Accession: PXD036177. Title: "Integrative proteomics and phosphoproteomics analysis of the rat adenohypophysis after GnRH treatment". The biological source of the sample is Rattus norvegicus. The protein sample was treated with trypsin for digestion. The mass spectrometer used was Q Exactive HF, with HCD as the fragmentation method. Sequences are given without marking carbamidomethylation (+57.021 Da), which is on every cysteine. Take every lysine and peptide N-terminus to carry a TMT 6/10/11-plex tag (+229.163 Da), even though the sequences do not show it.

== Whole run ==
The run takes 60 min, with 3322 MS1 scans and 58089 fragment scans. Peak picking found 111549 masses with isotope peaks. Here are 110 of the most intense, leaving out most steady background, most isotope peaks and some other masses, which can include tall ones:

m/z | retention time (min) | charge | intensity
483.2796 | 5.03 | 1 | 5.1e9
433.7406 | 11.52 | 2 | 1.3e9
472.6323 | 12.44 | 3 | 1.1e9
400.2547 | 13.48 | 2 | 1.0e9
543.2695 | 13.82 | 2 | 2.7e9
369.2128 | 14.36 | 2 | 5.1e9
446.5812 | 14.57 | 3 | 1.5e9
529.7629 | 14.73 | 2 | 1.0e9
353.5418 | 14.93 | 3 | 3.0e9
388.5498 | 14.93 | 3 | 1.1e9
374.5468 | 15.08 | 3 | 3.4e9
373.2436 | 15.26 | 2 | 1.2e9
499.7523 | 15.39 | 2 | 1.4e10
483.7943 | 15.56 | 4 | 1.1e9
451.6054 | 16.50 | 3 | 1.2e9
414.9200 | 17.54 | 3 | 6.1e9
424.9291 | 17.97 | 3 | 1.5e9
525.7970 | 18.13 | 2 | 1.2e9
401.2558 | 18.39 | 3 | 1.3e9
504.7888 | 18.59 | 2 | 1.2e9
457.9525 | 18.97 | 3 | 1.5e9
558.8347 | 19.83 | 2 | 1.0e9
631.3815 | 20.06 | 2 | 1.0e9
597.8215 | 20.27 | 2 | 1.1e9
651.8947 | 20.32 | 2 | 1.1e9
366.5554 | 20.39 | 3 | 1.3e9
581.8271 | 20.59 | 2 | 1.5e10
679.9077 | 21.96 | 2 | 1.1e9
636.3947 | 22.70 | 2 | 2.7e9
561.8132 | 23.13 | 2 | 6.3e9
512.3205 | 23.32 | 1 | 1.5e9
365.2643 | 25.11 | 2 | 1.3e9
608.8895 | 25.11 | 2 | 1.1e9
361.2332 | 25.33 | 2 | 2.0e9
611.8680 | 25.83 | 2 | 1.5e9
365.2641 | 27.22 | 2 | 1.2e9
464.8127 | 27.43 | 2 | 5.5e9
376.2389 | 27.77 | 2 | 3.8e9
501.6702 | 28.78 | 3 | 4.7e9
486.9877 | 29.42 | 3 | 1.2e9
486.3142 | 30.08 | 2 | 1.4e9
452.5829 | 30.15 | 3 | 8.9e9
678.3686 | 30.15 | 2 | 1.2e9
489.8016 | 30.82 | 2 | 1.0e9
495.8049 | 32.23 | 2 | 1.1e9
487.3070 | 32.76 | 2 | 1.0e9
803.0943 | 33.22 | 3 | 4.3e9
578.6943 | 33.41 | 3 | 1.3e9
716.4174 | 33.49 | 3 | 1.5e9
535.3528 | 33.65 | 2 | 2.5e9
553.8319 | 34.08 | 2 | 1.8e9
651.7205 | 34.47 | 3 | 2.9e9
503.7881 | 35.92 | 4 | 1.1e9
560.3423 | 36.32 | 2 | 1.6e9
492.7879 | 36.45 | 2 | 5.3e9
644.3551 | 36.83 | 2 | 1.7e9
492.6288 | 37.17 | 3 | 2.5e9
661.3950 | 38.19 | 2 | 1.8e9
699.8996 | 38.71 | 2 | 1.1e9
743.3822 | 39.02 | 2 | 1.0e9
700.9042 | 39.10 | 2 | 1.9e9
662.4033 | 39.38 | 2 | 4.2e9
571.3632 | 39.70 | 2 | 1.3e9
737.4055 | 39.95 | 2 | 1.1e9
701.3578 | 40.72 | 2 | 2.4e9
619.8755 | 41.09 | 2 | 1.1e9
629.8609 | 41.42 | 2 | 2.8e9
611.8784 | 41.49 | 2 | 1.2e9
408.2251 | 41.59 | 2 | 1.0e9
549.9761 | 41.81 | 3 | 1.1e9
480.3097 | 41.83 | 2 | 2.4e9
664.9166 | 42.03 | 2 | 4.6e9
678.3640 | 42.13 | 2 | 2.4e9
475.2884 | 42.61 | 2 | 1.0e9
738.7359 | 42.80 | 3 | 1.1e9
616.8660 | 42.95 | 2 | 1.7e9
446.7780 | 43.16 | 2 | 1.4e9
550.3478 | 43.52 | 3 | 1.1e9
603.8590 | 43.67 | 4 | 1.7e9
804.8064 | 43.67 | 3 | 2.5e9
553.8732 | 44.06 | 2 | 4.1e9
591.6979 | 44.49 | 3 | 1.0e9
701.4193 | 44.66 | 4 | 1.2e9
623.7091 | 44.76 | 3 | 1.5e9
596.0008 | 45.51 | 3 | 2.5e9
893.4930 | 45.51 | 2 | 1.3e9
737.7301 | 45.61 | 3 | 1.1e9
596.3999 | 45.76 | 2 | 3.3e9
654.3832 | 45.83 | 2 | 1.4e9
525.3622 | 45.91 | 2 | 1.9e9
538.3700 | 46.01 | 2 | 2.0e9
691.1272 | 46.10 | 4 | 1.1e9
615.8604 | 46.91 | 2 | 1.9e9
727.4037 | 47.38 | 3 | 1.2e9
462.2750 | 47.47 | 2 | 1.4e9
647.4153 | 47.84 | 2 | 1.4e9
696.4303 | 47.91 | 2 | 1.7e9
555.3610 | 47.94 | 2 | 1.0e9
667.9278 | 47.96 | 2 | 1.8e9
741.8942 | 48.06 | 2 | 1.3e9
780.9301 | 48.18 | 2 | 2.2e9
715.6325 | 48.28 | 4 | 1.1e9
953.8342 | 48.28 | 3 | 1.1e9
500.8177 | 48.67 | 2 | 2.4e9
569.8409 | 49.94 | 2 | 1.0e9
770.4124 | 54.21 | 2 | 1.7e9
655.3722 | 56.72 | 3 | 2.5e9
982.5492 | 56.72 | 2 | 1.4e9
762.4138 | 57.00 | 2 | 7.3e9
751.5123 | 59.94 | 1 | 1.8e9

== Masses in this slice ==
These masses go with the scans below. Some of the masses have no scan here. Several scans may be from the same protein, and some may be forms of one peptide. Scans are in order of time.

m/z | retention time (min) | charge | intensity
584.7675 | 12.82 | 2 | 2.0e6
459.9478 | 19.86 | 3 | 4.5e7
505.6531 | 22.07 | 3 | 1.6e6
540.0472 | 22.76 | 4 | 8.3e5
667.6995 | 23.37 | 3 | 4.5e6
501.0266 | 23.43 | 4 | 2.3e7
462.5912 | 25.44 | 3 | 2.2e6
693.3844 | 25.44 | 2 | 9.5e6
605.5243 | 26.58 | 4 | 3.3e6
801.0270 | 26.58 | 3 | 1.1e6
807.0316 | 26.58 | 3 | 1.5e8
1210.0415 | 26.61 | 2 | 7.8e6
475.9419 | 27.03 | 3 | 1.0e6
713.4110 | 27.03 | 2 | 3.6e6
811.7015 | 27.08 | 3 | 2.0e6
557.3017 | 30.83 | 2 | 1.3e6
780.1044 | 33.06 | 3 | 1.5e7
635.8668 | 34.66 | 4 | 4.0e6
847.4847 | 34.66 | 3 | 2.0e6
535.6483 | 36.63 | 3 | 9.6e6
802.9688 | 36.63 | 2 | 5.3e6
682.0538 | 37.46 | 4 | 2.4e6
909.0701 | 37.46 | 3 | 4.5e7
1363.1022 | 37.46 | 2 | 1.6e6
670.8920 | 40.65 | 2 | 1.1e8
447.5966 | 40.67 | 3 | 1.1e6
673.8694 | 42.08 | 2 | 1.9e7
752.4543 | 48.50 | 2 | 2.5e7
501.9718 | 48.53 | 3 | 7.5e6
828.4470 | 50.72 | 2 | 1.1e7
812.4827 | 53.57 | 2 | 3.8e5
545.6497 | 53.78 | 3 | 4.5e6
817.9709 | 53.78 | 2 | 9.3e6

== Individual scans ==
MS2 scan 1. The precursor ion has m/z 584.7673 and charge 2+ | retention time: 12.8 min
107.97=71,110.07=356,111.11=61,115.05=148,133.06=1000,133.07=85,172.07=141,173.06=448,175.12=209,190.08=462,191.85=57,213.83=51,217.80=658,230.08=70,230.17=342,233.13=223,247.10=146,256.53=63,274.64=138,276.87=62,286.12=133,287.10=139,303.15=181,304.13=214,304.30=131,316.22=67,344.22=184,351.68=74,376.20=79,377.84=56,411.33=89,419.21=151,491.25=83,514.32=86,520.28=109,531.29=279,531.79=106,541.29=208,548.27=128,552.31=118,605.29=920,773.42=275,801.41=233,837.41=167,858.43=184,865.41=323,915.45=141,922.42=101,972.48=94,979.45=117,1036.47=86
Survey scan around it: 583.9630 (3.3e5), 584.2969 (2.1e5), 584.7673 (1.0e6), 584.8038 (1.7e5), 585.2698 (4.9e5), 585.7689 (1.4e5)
Suggested sequence: NM[Oxidation]GGPYGGGN (high)
Assigned peaks: 133.06 = y1, 190.08 = y2, 247.10 = y3, 304.13 = y4, 344.22 = b1, 491.25 = b2, 548.27 = b3, 605.29 = b4, 865.41 = b6, 922.42 = b7, 979.45 = b8, 1036.47 = b9, 115.05 = y1-H2O, 172.07 = y2-H2O, 173.06 = y2-NH3, 230.08 = y3-NH3, 286.12 = y4-H2O, 287.10 = y4-NH3, 541.29 = b4-CH4SO, 801.41 = b6-CH4SO, 858.43 = b7-CH4SO, 915.45 = b8-CH4SO, 972.48 = b9-CH4SO, 316.22 = a1, 520.28 = a3, 837.41 = a6, 230.17 = cleaved tag

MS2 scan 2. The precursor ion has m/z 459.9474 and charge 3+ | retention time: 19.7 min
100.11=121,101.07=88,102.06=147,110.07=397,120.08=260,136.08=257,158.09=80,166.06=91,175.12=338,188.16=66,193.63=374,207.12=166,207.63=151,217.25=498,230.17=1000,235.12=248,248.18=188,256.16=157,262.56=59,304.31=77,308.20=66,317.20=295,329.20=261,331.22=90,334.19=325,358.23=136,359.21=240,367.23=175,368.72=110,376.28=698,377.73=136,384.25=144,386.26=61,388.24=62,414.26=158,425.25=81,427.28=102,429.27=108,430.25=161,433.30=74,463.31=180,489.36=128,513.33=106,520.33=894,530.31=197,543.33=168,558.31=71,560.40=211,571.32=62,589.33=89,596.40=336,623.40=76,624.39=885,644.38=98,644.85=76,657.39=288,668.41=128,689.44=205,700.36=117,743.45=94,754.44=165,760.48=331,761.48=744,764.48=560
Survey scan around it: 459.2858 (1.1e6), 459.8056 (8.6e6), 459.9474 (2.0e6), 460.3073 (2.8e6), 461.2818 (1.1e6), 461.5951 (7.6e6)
Suggested sequence: SPPIPHGSK (high)
Assigned peaks: 376.28 = y1, 463.31 = y2, 520.33 = y3, 657.39 = y4, 329.20 = y4++, 754.44 = y5, 377.73 = y5++, 317.20 = b1, 414.26 = b2, 624.39 = b4, 368.72 = y5-H2O++, 386.26 = a2, 596.40 = a4, 308.20 = internal PPI, 110.07 = immonium H, 230.17 = cleaved tag

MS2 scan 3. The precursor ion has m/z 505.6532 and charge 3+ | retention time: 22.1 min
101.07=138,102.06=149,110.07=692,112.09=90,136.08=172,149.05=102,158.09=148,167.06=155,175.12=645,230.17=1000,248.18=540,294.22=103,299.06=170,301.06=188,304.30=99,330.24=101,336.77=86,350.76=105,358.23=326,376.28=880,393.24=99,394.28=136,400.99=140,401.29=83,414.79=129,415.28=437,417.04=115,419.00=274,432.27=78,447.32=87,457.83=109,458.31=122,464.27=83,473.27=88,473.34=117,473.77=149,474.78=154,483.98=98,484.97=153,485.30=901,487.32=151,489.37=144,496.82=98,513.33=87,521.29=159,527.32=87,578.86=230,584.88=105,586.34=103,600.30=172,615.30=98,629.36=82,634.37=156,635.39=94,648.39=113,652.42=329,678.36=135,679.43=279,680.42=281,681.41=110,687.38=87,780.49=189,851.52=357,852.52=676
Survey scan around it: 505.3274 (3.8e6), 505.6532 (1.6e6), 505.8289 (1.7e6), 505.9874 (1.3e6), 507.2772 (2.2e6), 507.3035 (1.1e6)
Suggested sequence: KLQAQEIAR (fairly high)
Assigned peaks: 175.12 = y1, 687.38 = y6, 294.22 = b1++, 350.76 = b2++, 414.79 = b3++, 578.86 = b6++, 635.39 = b7++, 158.09 = y1-NH3, 101.07 = immonium Q, 102.06 = immonium E, 112.09 = immonium R-NH3, 230.17 = cleaved tag

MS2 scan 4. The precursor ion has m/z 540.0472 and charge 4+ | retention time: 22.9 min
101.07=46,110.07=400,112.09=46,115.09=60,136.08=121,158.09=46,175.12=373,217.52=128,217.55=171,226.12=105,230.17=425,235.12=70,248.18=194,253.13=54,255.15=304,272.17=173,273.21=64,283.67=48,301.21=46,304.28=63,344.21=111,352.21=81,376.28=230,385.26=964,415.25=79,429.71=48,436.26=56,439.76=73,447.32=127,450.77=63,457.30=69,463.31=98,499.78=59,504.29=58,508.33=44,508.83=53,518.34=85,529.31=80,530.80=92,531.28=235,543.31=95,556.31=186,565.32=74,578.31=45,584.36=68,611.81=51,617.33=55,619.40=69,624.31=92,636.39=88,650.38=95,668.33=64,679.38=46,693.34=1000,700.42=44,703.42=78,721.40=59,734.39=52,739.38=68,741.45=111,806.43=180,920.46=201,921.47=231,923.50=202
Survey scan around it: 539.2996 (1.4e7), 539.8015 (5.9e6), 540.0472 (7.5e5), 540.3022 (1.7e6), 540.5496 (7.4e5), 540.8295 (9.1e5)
Suggested sequence: VQCVPKEPHSFQSR (fairly high)
Assigned peaks: 175.12 = y1, 624.31 = y5, 429.71 = y7++, 721.40 = y10++, 457.30 = b2, 617.33 = b3, 650.38 = b7++, 158.09 = y1-NH3, 101.07 = immonium Q, 110.07 = immonium H, 112.09 = immonium R-NH3, 230.17 = cleaved tag
Likely also present: NAYDIPR, charge 2, m/z 539.30; its peaks: 272.17 = y2, 385.26 = y3, 415.25 = b2, 578.31 = b3, 693.34 = b4, 734.39 = y6, 806.43 = b5

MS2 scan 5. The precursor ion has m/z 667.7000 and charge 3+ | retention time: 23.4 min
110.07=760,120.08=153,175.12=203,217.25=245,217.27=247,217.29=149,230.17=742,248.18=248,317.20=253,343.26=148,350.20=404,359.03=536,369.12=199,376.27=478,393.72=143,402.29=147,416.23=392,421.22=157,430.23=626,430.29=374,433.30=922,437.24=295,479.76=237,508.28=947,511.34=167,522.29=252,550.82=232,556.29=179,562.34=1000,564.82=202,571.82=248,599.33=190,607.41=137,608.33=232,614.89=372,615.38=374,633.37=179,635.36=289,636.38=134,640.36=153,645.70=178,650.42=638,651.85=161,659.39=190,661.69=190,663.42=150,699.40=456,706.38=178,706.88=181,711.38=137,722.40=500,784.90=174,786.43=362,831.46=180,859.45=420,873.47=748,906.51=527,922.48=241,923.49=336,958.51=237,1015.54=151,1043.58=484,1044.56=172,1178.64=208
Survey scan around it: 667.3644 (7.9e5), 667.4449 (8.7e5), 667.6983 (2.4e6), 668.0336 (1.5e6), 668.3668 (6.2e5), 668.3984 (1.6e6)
Suggested sequence: IYESHVGISSHEGK (high)
Assigned peaks: 376.27 = y1, 433.30 = y2, 562.34 = y3, 699.40 = y4, 350.20 = y4++, 786.43 = y5, 393.72 = y5++, 873.47 = y6, 437.24 = y6++, 1043.58 = y8, 522.29 = y8++, 571.82 = y9++, 640.36 = y10++, 343.26 = b1, 635.36 = b3, 722.40 = b4, 859.45 = b5, 430.23 = b5++, 958.51 = b6, 479.76 = b6++, 1015.54 = b7, 508.28 = b7++, 564.82 = b8++, 608.33 = b9++, 651.85 = b10++, 784.90 = b12++, 421.22 = b5-H2O++, 599.33 = b9-H2O++, 711.38 = b11-H2O++, 831.46 = a5, 661.69 = precursor-H2O+++, 110.07 = immonium H, 230.17 = cleaved tag

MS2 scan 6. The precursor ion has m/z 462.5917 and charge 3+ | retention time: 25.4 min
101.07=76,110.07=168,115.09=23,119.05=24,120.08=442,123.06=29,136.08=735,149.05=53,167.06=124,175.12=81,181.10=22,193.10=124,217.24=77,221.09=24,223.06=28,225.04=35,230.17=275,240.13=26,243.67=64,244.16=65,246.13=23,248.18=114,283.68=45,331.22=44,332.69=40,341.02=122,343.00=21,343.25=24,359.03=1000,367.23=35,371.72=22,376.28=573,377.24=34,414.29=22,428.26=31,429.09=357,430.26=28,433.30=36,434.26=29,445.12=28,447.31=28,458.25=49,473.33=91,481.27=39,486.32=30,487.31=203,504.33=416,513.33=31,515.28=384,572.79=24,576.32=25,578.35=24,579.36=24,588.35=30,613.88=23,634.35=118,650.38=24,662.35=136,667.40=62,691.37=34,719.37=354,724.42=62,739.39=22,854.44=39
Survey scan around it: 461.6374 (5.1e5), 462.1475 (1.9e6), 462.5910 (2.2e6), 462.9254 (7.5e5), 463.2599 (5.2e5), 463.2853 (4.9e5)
Suggested sequence: GGGGGFGYQK (high)
Assigned peaks: 376.28 = y1, 504.33 = y2, 667.40 = y3, 724.42 = y4, 458.25 = b4, 515.28 = b5, 662.35 = b6, 719.37 = b7, 487.31 = y2-NH3, 244.16 = y2-NH3++, 634.35 = a6, 691.37 = a7, 193.10 = internal GY-CO, 221.09 = internal GY, 101.07 = immonium Q, 120.08 = immonium F, 136.08 = immonium Y, 230.17 = cleaved tag

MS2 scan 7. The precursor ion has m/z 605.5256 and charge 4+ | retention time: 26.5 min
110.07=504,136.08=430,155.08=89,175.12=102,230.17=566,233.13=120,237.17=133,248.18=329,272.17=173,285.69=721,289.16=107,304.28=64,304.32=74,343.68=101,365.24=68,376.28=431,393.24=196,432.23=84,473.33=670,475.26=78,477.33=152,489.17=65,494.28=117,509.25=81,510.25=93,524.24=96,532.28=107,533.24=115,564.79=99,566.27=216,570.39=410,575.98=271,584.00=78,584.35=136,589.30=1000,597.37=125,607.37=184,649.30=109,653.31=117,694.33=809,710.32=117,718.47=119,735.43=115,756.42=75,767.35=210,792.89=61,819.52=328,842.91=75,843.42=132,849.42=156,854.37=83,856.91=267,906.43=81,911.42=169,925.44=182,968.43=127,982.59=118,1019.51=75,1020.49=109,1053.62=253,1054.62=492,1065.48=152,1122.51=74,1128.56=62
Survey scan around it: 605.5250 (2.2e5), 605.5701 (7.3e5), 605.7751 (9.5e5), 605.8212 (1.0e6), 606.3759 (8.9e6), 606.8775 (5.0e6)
Suggested sequence: NMGGPYGGGNYGPGGSGGSGGYGGR (high)
Assigned peaks: 175.12 = y1, 289.16 = y3, 509.25 = y5, 566.27 = y6, 653.31 = y7, 710.32 = y8, 767.35 = y9, 854.37 = y10, 968.43 = y12, 1065.48 = y13, 533.24 = y13++, 1122.51 = y14, 475.26 = b2, 532.28 = b3, 589.30 = b4, 849.42 = b6, 906.43 = b7, 1020.49 = b9, 524.24 = y13-H2O++, 136.08 = immonium Y, 230.17 = cleaved tag

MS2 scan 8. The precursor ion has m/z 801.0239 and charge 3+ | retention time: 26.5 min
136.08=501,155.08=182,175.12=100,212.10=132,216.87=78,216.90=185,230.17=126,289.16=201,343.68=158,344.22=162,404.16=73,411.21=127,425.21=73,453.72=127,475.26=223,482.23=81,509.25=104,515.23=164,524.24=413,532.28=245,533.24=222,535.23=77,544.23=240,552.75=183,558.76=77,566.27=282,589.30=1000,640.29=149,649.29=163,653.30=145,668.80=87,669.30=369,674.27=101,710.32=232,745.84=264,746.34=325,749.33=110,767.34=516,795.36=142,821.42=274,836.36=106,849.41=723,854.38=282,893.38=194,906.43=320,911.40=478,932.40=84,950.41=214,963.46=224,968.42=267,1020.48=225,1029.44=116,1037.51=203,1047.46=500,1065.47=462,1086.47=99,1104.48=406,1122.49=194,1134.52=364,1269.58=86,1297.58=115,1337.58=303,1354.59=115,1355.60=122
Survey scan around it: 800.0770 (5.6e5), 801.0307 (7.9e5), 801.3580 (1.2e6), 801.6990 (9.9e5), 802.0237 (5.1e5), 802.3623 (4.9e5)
Suggested sequence: none found

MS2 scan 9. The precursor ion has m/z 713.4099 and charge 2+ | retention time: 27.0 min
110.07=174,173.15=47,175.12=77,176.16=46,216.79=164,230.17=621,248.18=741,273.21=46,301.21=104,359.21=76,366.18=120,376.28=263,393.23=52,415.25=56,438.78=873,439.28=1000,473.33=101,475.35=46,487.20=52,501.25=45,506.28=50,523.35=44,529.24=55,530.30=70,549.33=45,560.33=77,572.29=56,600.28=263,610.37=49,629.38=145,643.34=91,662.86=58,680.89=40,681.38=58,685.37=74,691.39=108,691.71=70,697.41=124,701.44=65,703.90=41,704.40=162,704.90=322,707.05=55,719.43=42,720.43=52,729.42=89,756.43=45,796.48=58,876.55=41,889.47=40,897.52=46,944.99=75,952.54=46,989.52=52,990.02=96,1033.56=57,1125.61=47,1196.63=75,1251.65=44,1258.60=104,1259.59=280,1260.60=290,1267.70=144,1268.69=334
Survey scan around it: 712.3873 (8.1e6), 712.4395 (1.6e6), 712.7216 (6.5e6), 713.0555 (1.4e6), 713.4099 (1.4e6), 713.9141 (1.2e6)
Suggested sequence: ANNTVSSFK (high)
Assigned peaks: 376.28 = y1, 523.35 = y2, 610.37 = y3, 697.41 = y4, 796.48 = y5, 897.52 = y6, 506.28 = y7++, 1125.61 = y8, 301.21 = b1, 415.25 = b2, 729.42 = b5, 273.21 = a1, 704.40 = precursor-H2O++, 704.90 = precursor-NH3++, 230.17 = cleaved tag

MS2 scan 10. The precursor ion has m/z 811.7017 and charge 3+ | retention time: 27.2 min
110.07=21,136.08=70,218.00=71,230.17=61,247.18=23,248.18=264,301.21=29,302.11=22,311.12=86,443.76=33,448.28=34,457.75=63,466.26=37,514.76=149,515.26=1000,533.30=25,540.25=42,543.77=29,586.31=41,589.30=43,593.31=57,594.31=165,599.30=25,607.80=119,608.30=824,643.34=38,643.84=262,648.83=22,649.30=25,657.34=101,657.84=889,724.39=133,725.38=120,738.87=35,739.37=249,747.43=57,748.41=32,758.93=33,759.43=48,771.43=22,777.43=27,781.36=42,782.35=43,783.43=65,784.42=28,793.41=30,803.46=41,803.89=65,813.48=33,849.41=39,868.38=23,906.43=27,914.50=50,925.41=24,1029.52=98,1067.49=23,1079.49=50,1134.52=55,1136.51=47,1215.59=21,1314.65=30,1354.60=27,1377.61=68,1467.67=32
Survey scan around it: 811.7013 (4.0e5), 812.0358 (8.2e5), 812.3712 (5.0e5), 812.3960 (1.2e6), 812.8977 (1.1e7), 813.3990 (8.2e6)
Suggested sequence: NMGGPYGGGNYGPGGSGGSGGYGGR[Methyl] (very low)
Assigned peaks: 781.36 = y9, 868.38 = y10, 925.41 = y11, 1079.49 = y13, 540.25 = y13++, 1136.51 = y14, 589.30 = b4, 849.41 = b6, 906.43 = b7, 1134.52 = b10, 1354.60 = b12, 649.30 = y7-H2O, 136.08 = immonium Y, 230.17 = cleaved tag

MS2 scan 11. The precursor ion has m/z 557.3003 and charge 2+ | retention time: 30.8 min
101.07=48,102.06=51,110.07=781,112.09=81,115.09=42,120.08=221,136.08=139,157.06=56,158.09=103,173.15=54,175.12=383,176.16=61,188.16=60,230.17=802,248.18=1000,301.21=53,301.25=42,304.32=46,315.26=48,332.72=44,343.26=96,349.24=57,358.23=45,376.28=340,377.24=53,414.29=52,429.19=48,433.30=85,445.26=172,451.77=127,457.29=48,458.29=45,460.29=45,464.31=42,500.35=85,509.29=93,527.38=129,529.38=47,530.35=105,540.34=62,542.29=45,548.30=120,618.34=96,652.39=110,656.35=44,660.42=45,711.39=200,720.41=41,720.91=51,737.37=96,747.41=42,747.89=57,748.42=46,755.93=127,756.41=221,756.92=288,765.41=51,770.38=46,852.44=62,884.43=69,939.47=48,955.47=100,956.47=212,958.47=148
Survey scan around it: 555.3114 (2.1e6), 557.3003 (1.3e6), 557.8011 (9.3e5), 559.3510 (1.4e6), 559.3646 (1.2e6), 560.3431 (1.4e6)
Suggested sequence: FGPSFSSR (fairly high); or FFGPSSSR (very low)
More than one sequence is compatible with the scan.
Assigned peaks, taking the likeliest candidate: 175.12 = y1, 737.37 = y7, 377.24 = b1, 618.34 = b4, 765.41 = b5, 852.44 = b6, 939.47 = b7, 158.09 = y1-NH3, 747.41 = b5-H2O, 349.24 = a1, 548.30 = precursor-H2O++, 112.09 = immonium R-NH3, 120.08 = immonium F, 230.17 = cleaved tag

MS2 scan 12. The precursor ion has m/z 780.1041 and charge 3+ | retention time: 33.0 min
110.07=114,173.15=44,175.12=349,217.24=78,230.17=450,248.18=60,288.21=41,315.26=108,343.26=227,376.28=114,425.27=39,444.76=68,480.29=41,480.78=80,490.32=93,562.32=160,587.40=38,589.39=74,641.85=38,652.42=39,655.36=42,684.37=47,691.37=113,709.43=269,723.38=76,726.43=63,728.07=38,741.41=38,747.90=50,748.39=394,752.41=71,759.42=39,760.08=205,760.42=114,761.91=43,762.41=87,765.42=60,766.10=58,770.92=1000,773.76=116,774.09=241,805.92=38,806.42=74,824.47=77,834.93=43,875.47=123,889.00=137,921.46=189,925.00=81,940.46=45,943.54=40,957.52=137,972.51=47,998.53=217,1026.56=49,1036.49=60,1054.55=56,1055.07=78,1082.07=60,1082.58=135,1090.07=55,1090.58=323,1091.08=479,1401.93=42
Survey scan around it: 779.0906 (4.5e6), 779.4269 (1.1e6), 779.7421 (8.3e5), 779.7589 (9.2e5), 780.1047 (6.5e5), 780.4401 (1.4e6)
Suggested sequence: IFVGGIKEDTEEHHLR (low); or LFVGGIKEDTEEHHLR (low)
The I/L forms fit the peaks equally well.
Assigned peaks, taking the likeliest candidate: 175.12 = y1, 288.21 = y2, 425.27 = y3, 562.32 = y4, 691.37 = y5, 921.46 = y7, 1036.49 = y8, 875.47 = y13++, 925.00 = y14++, 998.53 = y15++, 343.26 = b1, 490.32 = b2, 589.39 = b3, 587.40 = b7++, 709.43 = b9++, 824.47 = b11++, 889.00 = b12++, 957.52 = b13++, 1082.58 = b15++, 315.26 = a1, 774.09 = precursor-H2O+++, 110.07 = immonium H, 230.17 = cleaved tag

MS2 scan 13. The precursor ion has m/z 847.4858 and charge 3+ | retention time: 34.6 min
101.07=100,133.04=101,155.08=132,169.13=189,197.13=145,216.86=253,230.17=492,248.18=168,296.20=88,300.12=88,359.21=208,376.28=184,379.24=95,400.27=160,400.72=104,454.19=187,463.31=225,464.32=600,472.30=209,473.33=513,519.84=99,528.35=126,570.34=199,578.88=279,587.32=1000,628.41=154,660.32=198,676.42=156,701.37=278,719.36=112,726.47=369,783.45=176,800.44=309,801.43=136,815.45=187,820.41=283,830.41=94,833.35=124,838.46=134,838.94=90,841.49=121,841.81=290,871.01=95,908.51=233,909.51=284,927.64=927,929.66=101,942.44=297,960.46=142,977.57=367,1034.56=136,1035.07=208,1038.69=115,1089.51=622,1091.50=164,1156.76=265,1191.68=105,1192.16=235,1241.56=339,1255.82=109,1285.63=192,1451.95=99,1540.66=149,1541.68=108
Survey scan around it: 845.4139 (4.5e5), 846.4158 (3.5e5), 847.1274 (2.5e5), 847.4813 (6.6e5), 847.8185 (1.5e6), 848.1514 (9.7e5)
Suggested sequence: ELN[Deamidated]NVCEPVVTQPKPK (high)
Assigned peaks: 376.28 = y1, 473.33 = y2, 927.64 = y4, 464.32 = y4++, 528.35 = y5++, 1156.76 = y6, 578.88 = y6++, 1255.82 = y7, 628.41 = y7++, 1451.95 = y9, 726.47 = y9++, 871.01 = y11++, 977.57 = y13++, 1035.07 = y14++, 359.21 = b1, 472.30 = b2, 587.32 = b3, 701.37 = b4, 800.44 = b5, 960.46 = b6, 1089.51 = b7, 1285.63 = b9, 1034.56 = b14++, 1038.69 = y5-NH3, 519.84 = y5-NH3++, 942.44 = b6-H2O, 841.49 = precursor-H2O+++, 841.81 = precursor-NH3+++, 169.13 = internal PV-CO, 197.13 = internal PV, 296.20 = internal PVV, 101.07 = immonium Q, 133.04 = immonium C(cam), 230.17 = cleaved tag

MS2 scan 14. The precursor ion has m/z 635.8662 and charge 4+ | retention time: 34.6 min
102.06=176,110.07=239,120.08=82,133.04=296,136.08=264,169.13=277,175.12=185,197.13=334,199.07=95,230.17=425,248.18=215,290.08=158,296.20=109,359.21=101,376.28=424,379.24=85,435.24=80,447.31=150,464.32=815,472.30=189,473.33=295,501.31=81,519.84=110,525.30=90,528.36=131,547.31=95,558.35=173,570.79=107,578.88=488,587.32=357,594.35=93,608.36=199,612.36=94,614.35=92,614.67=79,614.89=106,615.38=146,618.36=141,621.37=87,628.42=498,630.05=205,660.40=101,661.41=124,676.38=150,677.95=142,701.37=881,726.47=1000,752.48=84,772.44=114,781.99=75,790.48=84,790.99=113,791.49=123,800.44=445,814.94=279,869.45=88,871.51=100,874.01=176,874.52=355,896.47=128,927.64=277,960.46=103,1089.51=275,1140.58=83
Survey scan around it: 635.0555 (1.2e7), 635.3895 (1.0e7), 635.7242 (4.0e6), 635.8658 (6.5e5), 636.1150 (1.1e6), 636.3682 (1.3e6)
The same neutral mass as scan 13, at another charge and at about the same time. Recurring here: scan 13's y1, y2, y4, y4++, y5++, y6++, y7++ and y9++.
Suggested sequence: ELN[Deamidated]NVCEPVVTQPKPK (fairly high)
Assigned peaks: 376.28 = y1, 473.33 = y2, 927.64 = y4, 464.32 = y4++, 528.36 = y5++, 578.88 = y6++, 628.42 = y7++, 677.95 = y8++, 726.47 = y9++, 790.99 = y10++, 359.21 = b1, 472.30 = b2, 587.32 = b3, 701.37 = b4, 800.44 = b5, 960.46 = b6, 1089.51 = b7, 519.84 = y5-NH3++, 781.99 = y10-H2O++, 772.44 = a5, 169.13 = internal PV-CO, 197.13 = internal PV, 290.08 = internal CE, 296.20 = internal PVV, 525.30 = internal PVVTQ, 102.06 = immonium E, 133.04 = immonium C(cam), 230.17 = cleaved tag, 791.49 = y10++ isotope

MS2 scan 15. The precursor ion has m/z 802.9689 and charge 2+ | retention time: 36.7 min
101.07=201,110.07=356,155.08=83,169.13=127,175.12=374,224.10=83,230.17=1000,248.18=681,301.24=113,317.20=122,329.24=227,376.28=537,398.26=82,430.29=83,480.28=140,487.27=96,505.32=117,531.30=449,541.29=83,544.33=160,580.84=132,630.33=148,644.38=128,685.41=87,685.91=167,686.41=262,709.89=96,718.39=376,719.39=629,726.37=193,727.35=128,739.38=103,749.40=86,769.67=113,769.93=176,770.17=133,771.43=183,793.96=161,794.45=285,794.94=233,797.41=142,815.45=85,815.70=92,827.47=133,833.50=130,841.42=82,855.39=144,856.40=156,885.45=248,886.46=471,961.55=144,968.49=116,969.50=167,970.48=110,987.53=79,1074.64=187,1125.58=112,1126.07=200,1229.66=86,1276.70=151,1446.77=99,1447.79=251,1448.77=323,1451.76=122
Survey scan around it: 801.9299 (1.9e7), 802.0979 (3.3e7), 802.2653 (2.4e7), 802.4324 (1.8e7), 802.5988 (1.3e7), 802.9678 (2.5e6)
Suggested sequence: VSDIQSQLEK (high)
Assigned peaks: 376.28 = y1, 505.32 = y2, 833.50 = y5, 961.55 = y6, 1074.64 = y7, 1276.70 = y9, 329.24 = b1, 531.30 = b3, 644.38 = b4, 987.53 = b7, 1229.66 = b9, 398.26 = b2-H2O, 301.24 = a1, 793.96 = precursor-H2O++, 794.45 = precursor-NH3++, 101.07 = immonium Q, 230.17 = cleaved tag

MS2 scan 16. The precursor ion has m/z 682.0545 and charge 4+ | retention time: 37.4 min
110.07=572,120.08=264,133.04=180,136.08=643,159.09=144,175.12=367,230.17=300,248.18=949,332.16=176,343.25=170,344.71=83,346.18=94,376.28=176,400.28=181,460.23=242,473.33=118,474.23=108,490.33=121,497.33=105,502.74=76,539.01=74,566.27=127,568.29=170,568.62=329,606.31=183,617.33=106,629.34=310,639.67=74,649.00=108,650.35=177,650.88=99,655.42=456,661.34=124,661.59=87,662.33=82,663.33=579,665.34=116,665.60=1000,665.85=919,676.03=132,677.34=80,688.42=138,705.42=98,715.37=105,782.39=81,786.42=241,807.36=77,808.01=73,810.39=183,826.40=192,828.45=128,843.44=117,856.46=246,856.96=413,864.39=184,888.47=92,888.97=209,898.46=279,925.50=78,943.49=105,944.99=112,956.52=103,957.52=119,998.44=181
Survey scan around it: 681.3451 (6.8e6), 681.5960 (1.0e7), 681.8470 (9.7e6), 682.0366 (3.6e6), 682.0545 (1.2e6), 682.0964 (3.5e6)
Suggested sequence: GFGDGYN[Deamidated]GYGGGPGGGNFGGSPGYGGGR (fairly high)
Assigned peaks: 175.12 = y1, 346.18 = y4, 566.27 = y6, 332.16 = y7++, 807.36 = y9, 864.39 = y10, 606.31 = b4, 663.33 = b5, 826.40 = b6, 998.44 = b8, 120.08 = immonium F, 136.08 = immonium Y, 230.17 = cleaved tag

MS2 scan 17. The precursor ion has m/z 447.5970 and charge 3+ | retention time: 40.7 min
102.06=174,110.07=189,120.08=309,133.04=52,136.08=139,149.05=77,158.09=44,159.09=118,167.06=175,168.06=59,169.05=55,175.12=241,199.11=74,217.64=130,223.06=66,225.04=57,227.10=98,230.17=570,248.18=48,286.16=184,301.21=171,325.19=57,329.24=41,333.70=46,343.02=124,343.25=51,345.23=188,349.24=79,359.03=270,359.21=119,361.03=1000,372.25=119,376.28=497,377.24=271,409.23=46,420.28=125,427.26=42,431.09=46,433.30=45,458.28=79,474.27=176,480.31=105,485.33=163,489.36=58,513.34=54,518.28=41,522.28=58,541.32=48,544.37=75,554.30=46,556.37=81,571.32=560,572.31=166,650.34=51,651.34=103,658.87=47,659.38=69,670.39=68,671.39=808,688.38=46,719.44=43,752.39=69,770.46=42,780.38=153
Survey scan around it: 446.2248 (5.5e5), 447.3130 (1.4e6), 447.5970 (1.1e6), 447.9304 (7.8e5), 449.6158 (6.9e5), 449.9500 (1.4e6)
Suggested sequence: AALADVPELGR (high)
Assigned peaks: 175.12 = y1, 345.23 = y3, 474.27 = y4, 571.32 = y5, 286.16 = y5++, 670.39 = y6, 301.21 = b1, 372.25 = b2, 485.33 = b3, 556.37 = b4, 671.39 = b5, 770.46 = b6, 158.09 = y1-NH3, 554.30 = y5-NH3, 102.06 = immonium E, 230.17 = cleaved tag

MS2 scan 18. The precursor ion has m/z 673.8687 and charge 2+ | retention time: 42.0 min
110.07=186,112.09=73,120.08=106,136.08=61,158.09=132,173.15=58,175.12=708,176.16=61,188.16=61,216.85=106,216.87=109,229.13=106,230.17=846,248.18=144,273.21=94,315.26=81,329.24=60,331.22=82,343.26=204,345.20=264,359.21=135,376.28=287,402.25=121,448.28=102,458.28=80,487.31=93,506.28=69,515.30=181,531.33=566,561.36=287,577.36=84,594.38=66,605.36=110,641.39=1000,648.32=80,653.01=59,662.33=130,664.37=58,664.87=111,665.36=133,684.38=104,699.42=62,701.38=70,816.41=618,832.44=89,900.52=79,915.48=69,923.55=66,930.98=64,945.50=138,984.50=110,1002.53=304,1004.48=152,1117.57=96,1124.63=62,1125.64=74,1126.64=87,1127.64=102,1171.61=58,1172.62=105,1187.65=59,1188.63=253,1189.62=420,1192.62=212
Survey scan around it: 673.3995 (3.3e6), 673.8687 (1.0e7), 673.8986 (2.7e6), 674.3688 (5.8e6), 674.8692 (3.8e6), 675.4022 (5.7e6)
Suggested sequence: DGIWDVSVAR (high)
Assigned peaks: 175.12 = y1, 531.33 = y5, 832.44 = y7, 345.20 = b1, 515.30 = b3, 701.38 = b4, 816.41 = b5, 915.48 = b6, 1172.62 = b9, 158.09 = y1-NH3, 229.13 = y2-NH3, 984.50 = b7-H2O, 487.31 = a3, 664.87 = precursor-H2O++, 665.36 = precursor-NH3++, 112.09 = immonium R-NH3, 230.17 = cleaved tag

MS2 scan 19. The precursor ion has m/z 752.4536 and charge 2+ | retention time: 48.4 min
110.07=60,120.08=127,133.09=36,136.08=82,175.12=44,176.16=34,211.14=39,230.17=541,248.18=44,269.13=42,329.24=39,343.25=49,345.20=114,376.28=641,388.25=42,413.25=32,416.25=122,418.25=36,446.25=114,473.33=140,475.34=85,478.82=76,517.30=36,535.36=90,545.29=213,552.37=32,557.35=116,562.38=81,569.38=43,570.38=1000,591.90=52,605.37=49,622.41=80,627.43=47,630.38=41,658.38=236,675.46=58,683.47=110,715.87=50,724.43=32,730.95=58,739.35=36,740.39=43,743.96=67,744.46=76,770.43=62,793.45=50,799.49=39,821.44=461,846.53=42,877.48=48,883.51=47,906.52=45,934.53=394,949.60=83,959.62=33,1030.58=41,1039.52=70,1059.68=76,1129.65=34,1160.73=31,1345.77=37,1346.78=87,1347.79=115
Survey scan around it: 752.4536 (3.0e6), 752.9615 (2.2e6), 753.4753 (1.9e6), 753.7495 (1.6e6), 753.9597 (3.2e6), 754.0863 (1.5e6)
Suggested sequence: WELYIPPK (high)
Assigned peaks: 376.28 = y1, 473.33 = y2, 570.38 = y3, 683.47 = y4, 846.53 = y5, 416.25 = b1, 545.29 = b2, 658.38 = b3, 821.44 = b4, 934.53 = b5, 552.37 = y3-H2O, 388.25 = a1, 517.30 = a2, 630.38 = a3, 793.45 = a4, 211.14 = internal IP, 136.08 = immonium Y, 230.17 = cleaved tag

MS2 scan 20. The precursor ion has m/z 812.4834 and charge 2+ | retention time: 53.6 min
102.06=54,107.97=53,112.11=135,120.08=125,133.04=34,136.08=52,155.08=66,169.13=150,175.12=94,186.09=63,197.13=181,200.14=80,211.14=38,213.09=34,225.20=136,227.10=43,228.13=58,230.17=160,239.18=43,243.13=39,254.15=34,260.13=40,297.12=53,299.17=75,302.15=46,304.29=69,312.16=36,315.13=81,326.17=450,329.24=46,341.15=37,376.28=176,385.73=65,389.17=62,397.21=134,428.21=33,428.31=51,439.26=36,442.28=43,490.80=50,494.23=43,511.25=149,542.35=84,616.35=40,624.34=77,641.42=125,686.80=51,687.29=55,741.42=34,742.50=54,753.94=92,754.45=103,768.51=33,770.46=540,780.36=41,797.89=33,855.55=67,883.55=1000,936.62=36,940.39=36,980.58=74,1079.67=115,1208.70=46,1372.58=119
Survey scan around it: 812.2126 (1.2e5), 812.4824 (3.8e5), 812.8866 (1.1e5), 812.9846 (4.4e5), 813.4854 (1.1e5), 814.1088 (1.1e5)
Suggested sequence: VVNVELPVEANLV (high)
Assigned peaks: 741.42 = y7, 329.24 = b1, 428.31 = b2, 542.35 = b3, 641.42 = b4, 770.46 = b5, 883.55 = b6, 1079.67 = b8, 1208.70 = b9, 855.55 = a6, 297.12 = internal EAN-H2O, 299.17 = internal ANL, 315.13 = internal EAN, 326.17 = internal PVE, 397.21 = internal PVEA, 428.21 = internal EANL, 511.25 = internal PVEAN, 624.34 = internal PVEANL, 102.06 = immonium E, 230.17 = cleaved tag

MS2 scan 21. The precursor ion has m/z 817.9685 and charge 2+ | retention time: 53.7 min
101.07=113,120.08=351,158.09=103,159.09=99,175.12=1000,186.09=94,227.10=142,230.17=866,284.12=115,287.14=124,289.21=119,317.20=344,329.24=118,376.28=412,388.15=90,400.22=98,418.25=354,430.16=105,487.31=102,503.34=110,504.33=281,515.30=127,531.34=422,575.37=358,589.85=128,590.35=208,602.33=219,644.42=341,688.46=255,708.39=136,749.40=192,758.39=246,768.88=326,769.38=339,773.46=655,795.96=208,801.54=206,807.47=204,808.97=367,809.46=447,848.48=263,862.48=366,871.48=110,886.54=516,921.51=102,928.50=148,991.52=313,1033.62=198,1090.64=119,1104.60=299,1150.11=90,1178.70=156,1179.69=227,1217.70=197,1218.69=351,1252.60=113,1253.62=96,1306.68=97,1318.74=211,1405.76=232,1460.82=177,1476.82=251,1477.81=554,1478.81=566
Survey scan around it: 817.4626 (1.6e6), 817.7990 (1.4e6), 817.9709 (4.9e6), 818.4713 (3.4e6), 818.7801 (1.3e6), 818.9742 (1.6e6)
Suggested sequence: STLLELFGQIER (high)
Assigned peaks: 175.12 = y1, 602.33 = y5, 749.40 = y6, 862.48 = y7, 991.52 = y8, 1104.60 = y9, 1217.70 = y10, 1318.74 = y11, 317.20 = b1, 418.25 = b2, 531.34 = b3, 644.42 = b4, 773.46 = b5, 886.54 = b6, 1033.62 = b7, 1090.64 = b8, 1218.69 = b9, 1460.82 = b11, 158.09 = y1-NH3, 287.14 = y2-NH3, 400.22 = y3-NH3, 289.21 = a1, 503.34 = a3, 808.97 = precursor-H2O++, 809.46 = precursor-NH3++, 186.09 = internal GQ, 101.07 = immonium Q, 120.08 = immonium F, 230.17 = cleaved tag
Likely also present: FLSMVNTDDVNAIILAQK, charge 3, m/z 817.46; its peaks: 376.28 = y1, 504.33 = y2, 575.37 = y3, 708.39 = b4, 801.54 = y5, 807.47 = b5, 921.51 = b6, 1252.60 = b9

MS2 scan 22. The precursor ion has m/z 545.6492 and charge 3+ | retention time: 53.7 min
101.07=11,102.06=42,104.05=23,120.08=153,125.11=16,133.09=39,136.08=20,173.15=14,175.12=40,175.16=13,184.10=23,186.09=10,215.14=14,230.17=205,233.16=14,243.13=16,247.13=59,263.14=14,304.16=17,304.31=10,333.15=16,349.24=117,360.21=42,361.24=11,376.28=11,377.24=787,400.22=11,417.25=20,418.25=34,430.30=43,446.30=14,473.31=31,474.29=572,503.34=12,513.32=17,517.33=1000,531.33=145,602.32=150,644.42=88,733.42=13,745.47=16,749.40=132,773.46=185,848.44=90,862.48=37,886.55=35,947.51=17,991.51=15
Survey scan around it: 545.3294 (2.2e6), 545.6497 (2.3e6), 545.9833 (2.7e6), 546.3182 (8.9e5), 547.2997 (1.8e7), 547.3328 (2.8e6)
Same neutral mass as scan 21, at another charge and at about the same time. The peaks in common include that scan's b4, b5, b6, y1, y5, y6, y7 and y8.
Suggested sequence: STLLELFGQIER (high)
Assigned peaks: 175.12 = y1, 304.16 = y2, 417.25 = y3, 602.32 = y5, 749.40 = y6, 862.48 = y7, 991.51 = y8, 418.25 = b2, 531.33 = b3, 644.42 = b4, 773.46 = b5, 886.55 = b6, 400.22 = y3-NH3, 513.32 = b3-H2O, 503.34 = a3, 745.47 = a5, 333.15 = internal FGQ, 101.07 = immonium Q, 102.06 = immonium E, 120.08 = immonium F, 230.17 = cleaved tag

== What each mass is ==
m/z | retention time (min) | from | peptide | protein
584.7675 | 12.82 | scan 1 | NM[Oxidation]GGPYGGGN | Hnrnpa2b1
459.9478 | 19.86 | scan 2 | SPPIPHGSK | Gbe1
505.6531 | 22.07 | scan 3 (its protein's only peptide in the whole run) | KLQAQEIAR | Baz2b (rests on one peptide)
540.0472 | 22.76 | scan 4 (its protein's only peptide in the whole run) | VQCVPKEPHSFQSR | Myg1 (rests on one peptide)
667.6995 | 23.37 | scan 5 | IYESHVGISSHEGK | Gbe1
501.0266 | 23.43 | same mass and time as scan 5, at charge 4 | IYESHVGISSHEGK | Gbe1
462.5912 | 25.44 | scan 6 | GGGGGFGYQK | Ddx18
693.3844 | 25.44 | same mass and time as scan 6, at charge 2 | GGGGGFGYQK | Ddx18
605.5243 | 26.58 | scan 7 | NMGGPYGGGNYGPGGSGGSGGYGGR | Hnrnpa2b1
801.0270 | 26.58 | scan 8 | not assigned | -
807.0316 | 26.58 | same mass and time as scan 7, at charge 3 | NMGGPYGGGNYGPGGSGGSGGYGGR | Hnrnpa2b1
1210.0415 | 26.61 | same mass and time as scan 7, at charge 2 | NMGGPYGGGNYGPGGSGGSGGYGGR | Hnrnpa2b1
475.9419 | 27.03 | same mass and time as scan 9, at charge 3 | ANNTVSSFK | Hsph1
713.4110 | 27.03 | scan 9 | ANNTVSSFK | Hsph1
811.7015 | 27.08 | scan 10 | NMGGPYGGGNYGPGGSGGSGGYGGR[Methyl] (only a guess) | Hnrnpa2b1, if the peptide is right
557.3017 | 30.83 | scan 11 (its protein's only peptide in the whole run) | FGPSFSSR | Baz1a (rests on one peptide)
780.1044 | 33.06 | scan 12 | IFVGGIKEDTEEHHLR (I or L uncertain) | Hnrnpa2b1 (or a close relative)
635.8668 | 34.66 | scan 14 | ELN[Deamidated]NVCEPVVTQPKPK | Hsph1
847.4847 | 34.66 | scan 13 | ELN[Deamidated]NVCEPVVTQPKPK | Hsph1
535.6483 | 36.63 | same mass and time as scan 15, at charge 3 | VSDIQSQLEK | Ddx18
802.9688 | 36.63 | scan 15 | VSDIQSQLEK | Ddx18
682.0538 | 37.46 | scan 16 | GFGDGYN[Deamidated]GYGGGPGGGNFGGSPGYGGGR | Hnrnpa2b1
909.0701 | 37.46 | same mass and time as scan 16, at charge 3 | GFGDGYN[Deamidated]GYGGGPGGGNFGGSPGYGGGR | Hnrnpa2b1
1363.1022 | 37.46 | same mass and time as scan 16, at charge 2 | GFGDGYN[Deamidated]GYGGGPGGGNFGGSPGYGGGR | Hnrnpa2b1
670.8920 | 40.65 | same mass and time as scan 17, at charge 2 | AALADVPELGR | Gbe1
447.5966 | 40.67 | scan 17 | AALADVPELGR | Gbe1
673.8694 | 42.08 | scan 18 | DGIWDVSVAR | Wdr37
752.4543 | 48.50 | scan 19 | WELYIPPK | Gbe1
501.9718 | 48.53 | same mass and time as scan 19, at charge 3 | WELYIPPK | Gbe1
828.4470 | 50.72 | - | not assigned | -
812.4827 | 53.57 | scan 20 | VVNVELPVEANLV | Hsph1
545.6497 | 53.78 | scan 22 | STLLELFGQIER | Wdr37
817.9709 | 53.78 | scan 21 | STLLELFGQIER | Wdr37

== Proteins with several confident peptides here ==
- Scans 1, 7, 12 and 16: 4 peptides of Heterogeneous nuclear ribonucleoproteins A2/B1 (Hnrnpa2b1, A7VJC2). These scans cover residues 114-129, 239-266 and 326-350 of its 353 residues. 1 of the peptides could also come from a close relative. Scan 10 may belong here too.
- Scans 2, 5, 17 and 19: 4 peptides of 1,4-alpha-glucan branching enzyme (Gbe1, A0A0G2JTB2). These scans cover residues 20-30, 122-129, 133-141 and 199-212 of its 727 residues.
- Scans 6 and 15: 2 peptides of ATP-dependent RNA helicase (Ddx18, Q5XHY0). These scans cover residues 562-571 and 640-649 of its 674 residues.
- Scans 9, 13, 14 and 20: 3 peptides of Heat shock protein 105 kDa (Hsph1, Q66HA8). These scans cover residues 60-68, 592-604 and 792-807 of its 858 residues.
- Scans 18, 21 and 22: 2 peptides of WD repeat-containing protein 37 (Wdr37, A0ABK0LE87). These scans cover residues 56-67 and 157-166 of its 496 residues.